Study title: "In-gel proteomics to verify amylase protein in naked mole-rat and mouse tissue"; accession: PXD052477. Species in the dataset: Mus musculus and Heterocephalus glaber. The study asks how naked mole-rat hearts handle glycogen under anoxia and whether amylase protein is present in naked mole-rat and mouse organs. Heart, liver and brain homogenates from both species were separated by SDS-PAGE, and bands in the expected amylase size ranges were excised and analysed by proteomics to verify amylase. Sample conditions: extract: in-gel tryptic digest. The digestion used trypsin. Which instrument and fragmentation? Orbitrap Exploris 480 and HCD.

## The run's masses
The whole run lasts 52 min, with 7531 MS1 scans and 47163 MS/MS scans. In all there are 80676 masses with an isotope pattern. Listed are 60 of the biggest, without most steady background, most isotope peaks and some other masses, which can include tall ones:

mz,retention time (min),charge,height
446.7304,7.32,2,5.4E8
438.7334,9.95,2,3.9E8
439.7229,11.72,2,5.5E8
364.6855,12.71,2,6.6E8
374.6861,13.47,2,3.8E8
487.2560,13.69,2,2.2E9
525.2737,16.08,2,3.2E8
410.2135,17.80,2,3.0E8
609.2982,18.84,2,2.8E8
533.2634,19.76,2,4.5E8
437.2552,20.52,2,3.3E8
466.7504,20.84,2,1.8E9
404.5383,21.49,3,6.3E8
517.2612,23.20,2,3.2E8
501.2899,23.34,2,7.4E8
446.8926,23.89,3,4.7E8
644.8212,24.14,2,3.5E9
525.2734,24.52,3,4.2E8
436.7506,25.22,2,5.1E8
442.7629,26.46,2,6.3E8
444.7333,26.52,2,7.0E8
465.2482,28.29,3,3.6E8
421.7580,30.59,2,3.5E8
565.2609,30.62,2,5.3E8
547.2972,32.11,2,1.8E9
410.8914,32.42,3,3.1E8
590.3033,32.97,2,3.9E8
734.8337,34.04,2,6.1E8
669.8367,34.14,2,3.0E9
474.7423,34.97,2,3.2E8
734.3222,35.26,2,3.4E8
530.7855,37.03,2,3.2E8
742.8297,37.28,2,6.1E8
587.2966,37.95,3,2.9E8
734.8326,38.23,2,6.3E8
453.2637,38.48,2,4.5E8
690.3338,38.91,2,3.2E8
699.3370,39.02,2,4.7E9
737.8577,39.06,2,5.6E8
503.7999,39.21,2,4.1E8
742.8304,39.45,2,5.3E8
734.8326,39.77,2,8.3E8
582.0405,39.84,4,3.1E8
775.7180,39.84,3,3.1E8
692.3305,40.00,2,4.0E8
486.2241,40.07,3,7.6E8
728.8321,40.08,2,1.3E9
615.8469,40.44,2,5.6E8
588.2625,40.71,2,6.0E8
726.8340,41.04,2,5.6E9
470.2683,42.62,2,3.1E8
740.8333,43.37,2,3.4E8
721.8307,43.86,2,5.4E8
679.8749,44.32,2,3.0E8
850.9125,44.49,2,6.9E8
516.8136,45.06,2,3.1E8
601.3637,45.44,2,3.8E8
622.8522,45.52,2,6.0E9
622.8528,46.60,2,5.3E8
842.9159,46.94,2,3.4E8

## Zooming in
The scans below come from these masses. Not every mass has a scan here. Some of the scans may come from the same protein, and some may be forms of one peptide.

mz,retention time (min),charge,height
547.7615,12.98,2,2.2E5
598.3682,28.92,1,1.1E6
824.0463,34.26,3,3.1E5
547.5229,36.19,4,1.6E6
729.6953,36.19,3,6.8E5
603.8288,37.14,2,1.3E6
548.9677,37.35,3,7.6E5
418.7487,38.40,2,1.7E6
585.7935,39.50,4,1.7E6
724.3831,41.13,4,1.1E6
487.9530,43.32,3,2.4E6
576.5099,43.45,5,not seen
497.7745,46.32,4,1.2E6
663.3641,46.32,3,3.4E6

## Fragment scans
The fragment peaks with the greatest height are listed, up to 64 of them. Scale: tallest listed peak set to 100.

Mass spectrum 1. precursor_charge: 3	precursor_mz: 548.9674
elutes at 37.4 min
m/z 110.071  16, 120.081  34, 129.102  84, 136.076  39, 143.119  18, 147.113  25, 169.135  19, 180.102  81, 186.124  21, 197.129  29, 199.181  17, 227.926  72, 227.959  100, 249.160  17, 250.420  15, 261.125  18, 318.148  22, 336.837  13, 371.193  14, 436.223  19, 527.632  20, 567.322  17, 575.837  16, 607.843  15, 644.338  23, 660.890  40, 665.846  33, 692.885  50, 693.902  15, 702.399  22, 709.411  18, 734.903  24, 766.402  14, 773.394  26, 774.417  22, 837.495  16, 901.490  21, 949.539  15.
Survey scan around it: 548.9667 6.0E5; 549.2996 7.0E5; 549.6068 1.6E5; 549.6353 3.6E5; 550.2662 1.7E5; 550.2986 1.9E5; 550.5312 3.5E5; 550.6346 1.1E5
Peak annotations: 147.113: y1 +K, 436.223: y4 +M[+15.9949]AA, 773.394: y7 +SHI, 901.490: y8 +K, 607.843: y11²⁺ +EAL, 692.885: y13²⁺ +GL, 766.402: y14²⁺ +M[+15.9949], 261.125: b2 +LM[+15.9949], 318.148: b3 +G, 129.102: y1-H2O, 837.495: y8-CH4SO, 660.890: y13-CH4SO²⁺, 197.129: b2-CH4SO, 527.632: precursor-CH4SO³⁺, 371.193: internal-GLEA, 110.071: Imm-H
Call: LM[+15.9949]GLEALKSHIM[+15.9949]AAK - very strong
From: T-complex protein 1 subunit epsilon (CCT5, A0A0P6J291, Heterocephalus glaber)

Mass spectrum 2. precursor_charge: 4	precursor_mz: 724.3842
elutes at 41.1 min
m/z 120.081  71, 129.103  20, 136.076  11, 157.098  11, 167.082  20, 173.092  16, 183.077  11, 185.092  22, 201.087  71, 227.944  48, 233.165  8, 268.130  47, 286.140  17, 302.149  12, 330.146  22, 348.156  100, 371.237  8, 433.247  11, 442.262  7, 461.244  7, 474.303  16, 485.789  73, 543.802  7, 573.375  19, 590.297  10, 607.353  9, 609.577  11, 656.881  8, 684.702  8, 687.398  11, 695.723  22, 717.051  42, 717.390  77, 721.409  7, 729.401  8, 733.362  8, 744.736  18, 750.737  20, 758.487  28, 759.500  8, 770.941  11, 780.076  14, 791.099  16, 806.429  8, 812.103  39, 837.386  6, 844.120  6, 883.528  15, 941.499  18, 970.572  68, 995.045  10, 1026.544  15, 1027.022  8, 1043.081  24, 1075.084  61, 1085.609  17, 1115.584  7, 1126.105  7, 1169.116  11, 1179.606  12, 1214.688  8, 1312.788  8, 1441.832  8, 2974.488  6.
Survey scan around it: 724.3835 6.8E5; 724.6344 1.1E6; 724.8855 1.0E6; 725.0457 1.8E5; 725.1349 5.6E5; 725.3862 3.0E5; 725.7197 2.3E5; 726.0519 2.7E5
Peak annotations: 474.303: y4, 573.375: y5 +V, 758.487: y7 +GK, 970.572: y9 +PD, 485.789: y9²⁺, 1085.609: y10 +D, 607.353: y11²⁺ +K, 656.881: y12²⁺ +V, 721.409: y13²⁺ +E, 770.941: y14²⁺ +V, 941.499: y17²⁺ +GM[+15.9949]H, 1026.544: y19²⁺ +GL, 684.702: y19³⁺, 1075.084: y20²⁺ +P, 717.051: y20³⁺, 750.737: y21³⁺ +T, 1169.116: y22²⁺ +S, 812.103: y23³⁺ +P, 201.087: b2 +EA, 348.156: b3 +F, 461.244: b4 +L, 371.237: y7-NH3²⁺, 1043.081: y20-CH4SO²⁺, 183.077: b2-H2O, 330.146: b3-H2O, 173.092: a2, 433.247: a4, 157.098: internal-PS-CO, 167.082: internal-PS-H2O, 185.092: internal-PS, 268.130: internal-PST-H2O, 286.140: internal-PST, 120.081: Imm-F, 717.390: y20³⁺+i
Call: EAFLPSTPGLGM[+15.9949]HVEVKDPDGKVVLSR - very strong
From: Transmembrane emp24 domain-containing protein 4 (Tmed4, G5BIL0, Heterocephalus glaber)

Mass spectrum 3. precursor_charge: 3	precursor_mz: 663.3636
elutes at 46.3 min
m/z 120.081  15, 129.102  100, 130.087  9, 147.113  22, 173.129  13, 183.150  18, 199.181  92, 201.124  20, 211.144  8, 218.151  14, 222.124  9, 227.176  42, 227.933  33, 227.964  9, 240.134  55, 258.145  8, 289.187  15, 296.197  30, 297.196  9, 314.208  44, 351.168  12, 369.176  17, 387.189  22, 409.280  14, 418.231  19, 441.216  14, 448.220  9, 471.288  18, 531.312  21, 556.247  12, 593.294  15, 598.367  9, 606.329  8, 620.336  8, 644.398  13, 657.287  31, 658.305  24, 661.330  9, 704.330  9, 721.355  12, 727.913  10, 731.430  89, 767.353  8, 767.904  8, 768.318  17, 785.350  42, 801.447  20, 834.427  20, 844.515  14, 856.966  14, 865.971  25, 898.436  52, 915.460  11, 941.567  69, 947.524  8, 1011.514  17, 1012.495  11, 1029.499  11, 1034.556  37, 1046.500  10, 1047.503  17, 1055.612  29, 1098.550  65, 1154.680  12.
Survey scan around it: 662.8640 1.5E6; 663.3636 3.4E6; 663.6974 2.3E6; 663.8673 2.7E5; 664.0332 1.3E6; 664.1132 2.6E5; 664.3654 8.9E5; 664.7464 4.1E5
Peak annotations: 147.113: y1 +K, 218.151: y2 +A, 289.187: y3 +A, 418.231: y4 +E, 531.312: y5 +L, 644.398: y6 +I, 731.430: y7 +S, 844.515: y8 +L, 941.567: y9 +P, 471.288: y9²⁺, 1055.612: y10 +N, 1154.680: y11 +V, 727.913: y14²⁺ +GDK, 801.447: y15²⁺ +F, 865.971: y16²⁺ +E, 258.145: b2 +EK, 387.189: b3 +E, 1047.503: b9, 129.102: y1-H2O, 130.087: y1-NH3, 201.124: y2-NH3, 856.966: y16-H2O²⁺, 240.134: b2-H2O, 369.176: b3-H2O, 915.460: b8-H2O, 1029.499: b9-H2O, 296.197: internal-LSI-H2O, 314.208: internal-LSI, 448.220: internal-FGDK, 120.081: Imm-F
Call: EKEFGDKVNPLSILEAAK - very strong
From: Peroxiredoxin-like 2A (Fam213a, G5BGY0, Heterocephalus glaber)

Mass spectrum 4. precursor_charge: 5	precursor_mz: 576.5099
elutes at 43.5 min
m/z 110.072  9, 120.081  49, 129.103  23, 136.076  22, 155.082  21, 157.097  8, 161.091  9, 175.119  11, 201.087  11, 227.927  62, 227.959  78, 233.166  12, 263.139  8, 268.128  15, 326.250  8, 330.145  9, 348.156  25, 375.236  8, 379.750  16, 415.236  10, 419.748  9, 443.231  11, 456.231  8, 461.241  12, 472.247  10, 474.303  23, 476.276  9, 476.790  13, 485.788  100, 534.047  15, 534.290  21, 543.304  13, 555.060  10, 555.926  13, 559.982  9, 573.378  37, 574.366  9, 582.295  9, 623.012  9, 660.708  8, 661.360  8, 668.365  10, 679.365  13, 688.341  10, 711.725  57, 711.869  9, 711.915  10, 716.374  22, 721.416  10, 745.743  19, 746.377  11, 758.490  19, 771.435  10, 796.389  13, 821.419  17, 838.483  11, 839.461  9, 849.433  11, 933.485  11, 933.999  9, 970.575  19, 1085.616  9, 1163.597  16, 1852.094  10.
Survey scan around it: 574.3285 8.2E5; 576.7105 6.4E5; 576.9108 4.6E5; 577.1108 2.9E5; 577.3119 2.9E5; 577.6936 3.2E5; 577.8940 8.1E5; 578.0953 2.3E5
Against scan 2, this peptide measures about 15.99 Da lighter. The peaks in common include that scan's b4, y4, y5, y7, y9, y9²⁺, y10 and y13²⁺. Shifted by that mass, divided by the ion's charge: scan 2's y17²⁺ to 933.485, y19³⁺ to 679.365, y20³⁺ to 711.725.
Peak annotations: 175.119: y1 +R, 375.236: y3 +LS, 474.303: y4 +V, 573.378: y5 +V, 758.490: y7 +GK, 379.750: y7²⁺, 970.575: y9 +PD, 485.788: y9²⁺, 1085.616: y10 +D, 543.304: y10²⁺, 721.416: y13²⁺ +EVK, 839.461: y15²⁺ +HV, 559.982: y15³⁺, 933.485: y17²⁺ +GM, 679.365: y19³⁺ +GL, 711.725: y20³⁺ +P, 201.087: b2 +EA, 348.156: b3 +F, 461.241: b4 +L, 746.377: b7 +PST, 476.790: y9-H2O²⁺, 534.290: y10-H2O²⁺, 330.145: b3-H2O, 443.231: b4-H2O, 155.082: internal-PG, 456.231: internal-PGLGM, 110.072: Imm-H, 120.081: Imm-F
Call: EAFLPSTPGLGMHVEVKDPDGKVVLSR - very strong
From: Transmembrane emp24 domain-containing protein 4 (Tmed4, G5BIL0, Heterocephalus glaber)

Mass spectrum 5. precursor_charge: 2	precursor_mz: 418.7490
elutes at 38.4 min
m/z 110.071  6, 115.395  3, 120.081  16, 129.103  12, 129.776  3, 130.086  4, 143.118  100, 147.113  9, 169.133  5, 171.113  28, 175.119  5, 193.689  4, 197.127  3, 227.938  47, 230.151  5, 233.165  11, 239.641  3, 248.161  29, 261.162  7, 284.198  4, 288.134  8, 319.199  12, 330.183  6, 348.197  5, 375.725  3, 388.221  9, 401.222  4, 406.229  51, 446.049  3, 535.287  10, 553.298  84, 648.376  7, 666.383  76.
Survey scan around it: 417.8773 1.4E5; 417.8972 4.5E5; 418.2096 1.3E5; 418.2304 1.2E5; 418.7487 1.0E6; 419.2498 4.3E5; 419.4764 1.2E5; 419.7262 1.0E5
Peak annotations: 147.113: y1 +K, 248.161: y2 +T, 319.199: y3 +A, 406.229: y4 +S, 553.298: y5 +F, 666.383: y6 +L, 171.113: b2 +GL, 284.198: b3 +L, 129.103: y1-H2O, 130.086: y1-NH3, 230.151: y2-H2O, 388.221: y4-H2O, 535.287: y5-H2O, 648.376: y6-H2O, 143.118: a2, 233.165: internal-LF-CO, 261.162: internal-LF, 120.081: Imm-F
Call: GLLFSATK - very strong
From: SEC14-like protein 2 isoform X1 (Sec14l2, A0AAX6P4U5, Heterocephalus glaber)

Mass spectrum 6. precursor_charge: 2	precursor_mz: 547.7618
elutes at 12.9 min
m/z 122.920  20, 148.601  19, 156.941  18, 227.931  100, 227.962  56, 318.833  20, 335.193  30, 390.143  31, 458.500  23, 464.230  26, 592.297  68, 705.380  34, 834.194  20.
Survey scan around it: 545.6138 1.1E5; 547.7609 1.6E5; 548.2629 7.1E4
Peak annotations: 335.193: y3 +TSK, 464.230: y4 +E, 592.297: y6 +GA, 705.380: y7 +L, 390.143: b3 +M[+15.9949]NQ
Call: M[+15.9949]NQLGAETSK - strong
From: SEC14-like protein 2 isoform X1 (Sec14l2, A0AAX6P4U5, Heterocephalus glaber)

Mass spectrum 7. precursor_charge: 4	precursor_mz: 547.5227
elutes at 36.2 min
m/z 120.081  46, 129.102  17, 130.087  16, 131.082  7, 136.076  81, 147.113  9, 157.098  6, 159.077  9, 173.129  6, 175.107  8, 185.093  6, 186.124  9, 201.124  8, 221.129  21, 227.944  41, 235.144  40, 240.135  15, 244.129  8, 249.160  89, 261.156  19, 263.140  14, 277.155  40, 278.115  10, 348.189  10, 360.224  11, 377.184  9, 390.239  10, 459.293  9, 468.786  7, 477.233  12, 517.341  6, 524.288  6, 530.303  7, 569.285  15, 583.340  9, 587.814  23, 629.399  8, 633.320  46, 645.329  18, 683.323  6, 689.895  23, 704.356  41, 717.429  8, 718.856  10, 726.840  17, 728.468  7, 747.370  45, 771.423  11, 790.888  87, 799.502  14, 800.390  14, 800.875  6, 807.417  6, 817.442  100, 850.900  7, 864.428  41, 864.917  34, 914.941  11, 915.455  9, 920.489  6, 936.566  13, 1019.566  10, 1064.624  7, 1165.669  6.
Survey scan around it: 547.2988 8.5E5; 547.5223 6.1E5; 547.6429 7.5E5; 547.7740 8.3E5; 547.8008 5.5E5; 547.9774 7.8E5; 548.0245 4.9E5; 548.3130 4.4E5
Peak annotations: 147.113: y1 +K, 517.341: y4 +TLR, 717.429: y6 +AE, 530.303: y9²⁺ +RAD, 587.814: y10²⁺ +D, 645.329: y11²⁺ +D, 718.856: y12²⁺ +F, 747.370: y13²⁺ +G, 790.888: y14²⁺ +S, 864.428: y15²⁺ +F, 914.941: y16²⁺ +T, 159.077: b2 +GT, 129.102: y1-H2O, 130.087: y1-NH3, 240.135: b3-H2O, 131.082: a2, 120.081: Imm-F
Call: GTVTTFSGFDDRADAETLRK - very strong
From: Annexin (Anxa5, A0AAX6PLC2, Heterocephalus glaber)

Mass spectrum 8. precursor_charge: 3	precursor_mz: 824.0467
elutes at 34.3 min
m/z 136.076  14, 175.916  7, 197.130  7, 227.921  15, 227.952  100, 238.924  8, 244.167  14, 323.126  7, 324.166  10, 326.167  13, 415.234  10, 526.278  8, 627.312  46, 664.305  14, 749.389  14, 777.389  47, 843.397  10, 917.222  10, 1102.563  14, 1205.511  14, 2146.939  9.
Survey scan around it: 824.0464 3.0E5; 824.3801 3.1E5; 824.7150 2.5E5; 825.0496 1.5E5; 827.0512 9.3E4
Peak annotations: 244.167: y2 +PK, 415.234: y4 +GN, 627.312: y6 +PD, 843.397: y8 +TD, 1205.511: y12, 2146.939: y20, 324.166: b3 +HVS, 664.305: b6 +PDQ, 777.389: b7 +L, 1102.563: b10 +PVE, 197.130: internal-PV, 136.076: Imm-Y
Call: HVSPDQLPVEYGGTM[+15.9949]TDPDGNPK - strong
From: SEC14-like protein 2 isoform X1 (Sec14l2, A0AAX6P4U5, Heterocephalus glaber)

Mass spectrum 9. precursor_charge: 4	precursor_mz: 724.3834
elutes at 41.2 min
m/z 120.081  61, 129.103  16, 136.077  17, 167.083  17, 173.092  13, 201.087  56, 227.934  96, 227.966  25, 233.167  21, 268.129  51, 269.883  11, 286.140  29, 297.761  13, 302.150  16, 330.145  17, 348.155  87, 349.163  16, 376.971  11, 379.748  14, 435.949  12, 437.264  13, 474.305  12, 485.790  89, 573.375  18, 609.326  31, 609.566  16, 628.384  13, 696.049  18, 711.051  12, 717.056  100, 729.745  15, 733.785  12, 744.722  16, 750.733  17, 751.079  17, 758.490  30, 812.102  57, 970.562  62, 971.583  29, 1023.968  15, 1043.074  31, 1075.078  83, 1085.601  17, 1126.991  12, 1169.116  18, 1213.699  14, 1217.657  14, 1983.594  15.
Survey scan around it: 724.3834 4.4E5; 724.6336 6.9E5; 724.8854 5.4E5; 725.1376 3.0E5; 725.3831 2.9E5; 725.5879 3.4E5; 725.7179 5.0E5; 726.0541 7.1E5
The same precursor as scan 2 and at about the same time. Shared peaks include scan 2's y9, y9²⁺, y10, y20²⁺, y20³⁺, y21³⁺, y22²⁺ and y23³⁺.
Peak annotations: 474.305: y4, 573.375: y5 +V, 758.490: y7 +GK, 379.748: y7²⁺, 437.264: y8²⁺ +D, 970.562: y9 +P, 485.790: y9²⁺, 1085.601: y10 +D, 1213.699: y11 +K, 1075.078: y20²⁺, 717.056: y20³⁺, 750.733: y21³⁺ +T, 1169.116: y22²⁺ +S, 1217.657: y23²⁺ +P, 812.102: y23³⁺, 201.087: b2 +EA, 348.155: b3 +F, 1043.074: y20-CH4SO²⁺, 330.145: b3-H2O, 173.092: a2, 268.129: internal-PST-H2O, 286.140: internal-PST, 120.081: Imm-F
Call: EAFLPSTPGLGM[+15.9949]HVEVKDPDGKVVLSR - very strong
From: Transmembrane emp24 domain-containing protein 4 (Tmed4, G5BIL0, Heterocephalus glaber)

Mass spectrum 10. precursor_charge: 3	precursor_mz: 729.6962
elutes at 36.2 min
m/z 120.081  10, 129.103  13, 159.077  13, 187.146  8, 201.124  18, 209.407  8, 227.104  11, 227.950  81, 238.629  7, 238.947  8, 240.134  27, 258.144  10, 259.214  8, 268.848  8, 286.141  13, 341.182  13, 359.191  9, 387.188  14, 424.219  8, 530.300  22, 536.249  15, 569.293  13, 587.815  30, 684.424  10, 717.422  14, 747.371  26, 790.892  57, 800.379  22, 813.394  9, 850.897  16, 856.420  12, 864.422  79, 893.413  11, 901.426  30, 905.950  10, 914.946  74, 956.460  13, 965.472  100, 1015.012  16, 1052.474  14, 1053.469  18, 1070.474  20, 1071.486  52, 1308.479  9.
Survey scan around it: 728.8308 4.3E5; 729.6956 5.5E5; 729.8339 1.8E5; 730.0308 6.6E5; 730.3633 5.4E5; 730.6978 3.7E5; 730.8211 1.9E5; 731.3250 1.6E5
Same neutral mass as scan 7, in a different charge state and at about the same time. Recurring here: that scan's b2, y6, y9²⁺, y10²⁺, y13²⁺, y14²⁺, y15²⁺ and y16²⁺.
Peak annotations: 717.422: y6, 530.300: y9²⁺ +RAD, 587.815: y10²⁺ +D, 747.371: y13²⁺ +GFD, 790.892: y14²⁺ +S, 864.422: y15²⁺ +F, 914.946: y16²⁺ +T, 965.472: y17²⁺ +T, 1015.012: y18²⁺ +V, 159.077: b2 +GT, 258.144: b3 +V, 359.191: b4 +T, 129.103: y1-H2O, 905.950: y16-H2O²⁺, 956.460: y17-H2O²⁺, 240.134: b3-H2O, 341.182: b4-H2O, 201.124: internal-TV, 120.081: Imm-F
Call: GTVTTFSGFDDRADAETLRK - strong
From: Annexin (Anxa5, A0AAX6PLC2, Heterocephalus glaber)

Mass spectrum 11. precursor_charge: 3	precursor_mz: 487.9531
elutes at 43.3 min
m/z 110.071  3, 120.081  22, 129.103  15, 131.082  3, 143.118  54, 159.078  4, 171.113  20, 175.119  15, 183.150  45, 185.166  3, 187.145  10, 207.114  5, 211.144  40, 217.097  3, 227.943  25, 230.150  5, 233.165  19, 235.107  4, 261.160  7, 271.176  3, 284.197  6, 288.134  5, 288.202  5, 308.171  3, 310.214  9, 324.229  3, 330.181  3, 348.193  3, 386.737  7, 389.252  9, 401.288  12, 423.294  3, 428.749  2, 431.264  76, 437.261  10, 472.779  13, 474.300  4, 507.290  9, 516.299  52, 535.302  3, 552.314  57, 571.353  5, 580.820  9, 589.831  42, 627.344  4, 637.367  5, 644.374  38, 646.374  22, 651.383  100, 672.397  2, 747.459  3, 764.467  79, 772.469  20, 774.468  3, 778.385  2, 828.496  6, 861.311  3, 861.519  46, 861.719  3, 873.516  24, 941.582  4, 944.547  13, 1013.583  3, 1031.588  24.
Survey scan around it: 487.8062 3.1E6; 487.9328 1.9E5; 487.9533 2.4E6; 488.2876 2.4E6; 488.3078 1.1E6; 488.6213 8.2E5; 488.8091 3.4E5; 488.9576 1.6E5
Relative to scan 5, this peptide measures about 625.35 Da heavier. Shared peaks include scan 5's b2 and b3. Shifted by that mass: that scan's y1 to 772.469 (y6 here), y2 to 873.516 (y7 here), y3 to 944.547 (y8 here), y4 to 1031.588 (y9 here).
Peak annotations: 175.119: y1 +R, 288.202: y2 +L, 401.288: y3 +L, 644.374: y5 +QD, 772.469: y6 +K, 386.737: y6²⁺, 873.516: y7 +T, 437.261: y7²⁺, 944.547: y8 +A, 472.779: y8²⁺, 1031.588: y9 +S, 516.299: y9²⁺, 589.831: y10²⁺ +F, 646.374: y11²⁺ +L, 171.113: b2 +GL, 284.197: b3 +L, 431.264: b4 +F, 271.176: y2-NH3, 627.344: y5-NH3, 428.749: y7-NH3²⁺, 1013.583: y9-H2O, 507.290: y9-H2O²⁺, 580.820: y10-H2O²⁺, 637.367: y11-H2O²⁺, 143.118: a2, 131.082: internal-SA-CO, 159.078: internal-SA, 207.114: internal-FS-CO, 217.097: internal-FS-H2O, 230.150: internal-TK, 233.165: internal-LF-CO, 235.107: internal-FS, 261.160: internal-LF, 330.181: internal-LFS-H2O, 348.193: internal-LFS, 120.081: Imm-F
Call: GLLFSATKQDLLR - very strong
From: SEC14-like protein 2 isoform X1 (Sec14l2, A0AAX6P4U5, Heterocephalus glaber)
Likely interfering peptide: IPLVYTLR/2 at m/z 487.81, with 211.144: b2, 324.229: b3, 389.252: y3, 423.294: b4, 552.314: y4, 651.383: y5, 764.467: y6, 861.519: y7

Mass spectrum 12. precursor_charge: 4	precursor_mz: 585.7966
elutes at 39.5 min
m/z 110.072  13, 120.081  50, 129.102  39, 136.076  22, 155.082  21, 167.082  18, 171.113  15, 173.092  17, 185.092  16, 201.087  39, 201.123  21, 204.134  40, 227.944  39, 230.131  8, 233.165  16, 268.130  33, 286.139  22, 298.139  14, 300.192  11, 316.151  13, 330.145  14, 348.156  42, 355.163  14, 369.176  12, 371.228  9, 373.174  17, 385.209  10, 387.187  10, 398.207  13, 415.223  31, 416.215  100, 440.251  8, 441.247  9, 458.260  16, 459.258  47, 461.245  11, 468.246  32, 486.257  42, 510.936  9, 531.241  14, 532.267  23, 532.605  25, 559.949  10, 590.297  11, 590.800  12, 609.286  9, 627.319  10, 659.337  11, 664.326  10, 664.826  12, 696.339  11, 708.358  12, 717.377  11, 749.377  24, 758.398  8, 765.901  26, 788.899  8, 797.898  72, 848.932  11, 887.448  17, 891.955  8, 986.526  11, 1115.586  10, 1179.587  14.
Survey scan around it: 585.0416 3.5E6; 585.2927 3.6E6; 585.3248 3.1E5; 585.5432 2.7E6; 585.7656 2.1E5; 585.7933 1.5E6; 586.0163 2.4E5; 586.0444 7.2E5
Relative to scan 9, the neutral mass is about 554.35 Da lighter. Shared peaks include that scan's b2 and b3. Shifted by that mass, divided by the ion's charge: scan 9's y9 to 416.215 (y4 here), y10 to 531.241 (y5 here), y11 to 659.337 (y6 here), y20²⁺ to 797.898 (y15²⁺ here), y20³⁺ to 532.267 (y15³⁺ here).
Peak annotations: 204.134: y2 +GK, 416.215: y4 +PD, 531.241: y5 +D, 659.337: y6 +K, 758.398: y7 +V, 887.448: y8 +E, 986.526: y9 +V, 664.326: y12²⁺ +GM[+15.9949]H, 749.377: y14²⁺ +GL, 797.898: y15²⁺ +P, 532.267: y15³⁺, 891.955: y17²⁺ +ST, 627.319: y18³⁺ +P, 201.087: b2 +EA, 348.156: b3 +F, 461.245: b4 +L, 129.102: y1-H2O, 398.207: y4-H2O, 717.377: y14-CH4SO²⁺, 765.901: y15-CH4SO²⁺, 788.899: y15-H2O²⁺, 330.145: b3-H2O, 173.092: a2, 155.082: internal-PG, 167.082: internal-PS-H2O, 171.113: internal-GL, 185.092: internal-PS, 268.130: internal-PST-H2O, 286.139: internal-PST, 440.251: internal-VKDP, 609.286: internal-PGLGM[+15.9949]H, 110.072: Imm-H, 120.081: Imm-F, 532.605: y15³⁺+i, 664.826: y12²⁺+i
Call: EAFLPSTPGLGM[+15.9949]HVEVKDPDGK - very strong
From: Transmembrane emp24 domain-containing protein 4 (Tmed4, G5BIL0, Heterocephalus glaber)

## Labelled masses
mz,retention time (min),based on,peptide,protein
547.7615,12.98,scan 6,M[+15.9949]NQLGAETSK,Sec14l2
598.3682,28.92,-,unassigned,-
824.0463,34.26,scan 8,HVSPDQLPVEYGGTM[+15.9949]TDPDGNPK,Sec14l2
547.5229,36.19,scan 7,GTVTTFSGFDDRADAETLRK,Anxa5
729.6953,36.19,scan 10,GTVTTFSGFDDRADAETLRK,Anxa5
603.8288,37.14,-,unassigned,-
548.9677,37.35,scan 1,LM[+15.9949]GLEALKSHIM[+15.9949]AAK,CCT5
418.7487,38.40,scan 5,GLLFSATK,Sec14l2
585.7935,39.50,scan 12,EAFLPSTPGLGM[+15.9949]HVEVKDPDGK,Tmed4
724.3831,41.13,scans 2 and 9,EAFLPSTPGLGM[+15.9949]HVEVKDPDGKVVLSR,Tmed4
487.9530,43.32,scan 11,GLLFSATKQDLLR,Sec14l2
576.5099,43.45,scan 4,EAFLPSTPGLGMHVEVKDPDGKVVLSR,Tmed4
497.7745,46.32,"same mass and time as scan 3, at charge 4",EKEFGDKVNPLSILEAAK,Fam213a
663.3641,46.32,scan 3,EKEFGDKVNPLSILEAAK,Fam213a

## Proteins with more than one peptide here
- Scans 2, 4, 9 and 12: 2 peptides of Transmembrane emp24 domain-containing protein 4 (Tmed4, G5BIL0, Heterocephalus glaber). These scans cover residues 66-92 of its 227 residues.
- Scans 5, 6, 8 and 11: 4 peptides of SEC14-like protein 2 isoform X1 (Sec14l2, A0AAX6P4U5, Heterocephalus glaber). These scans cover residues 110-122, 231-253 and 394-403 of its 403 residues.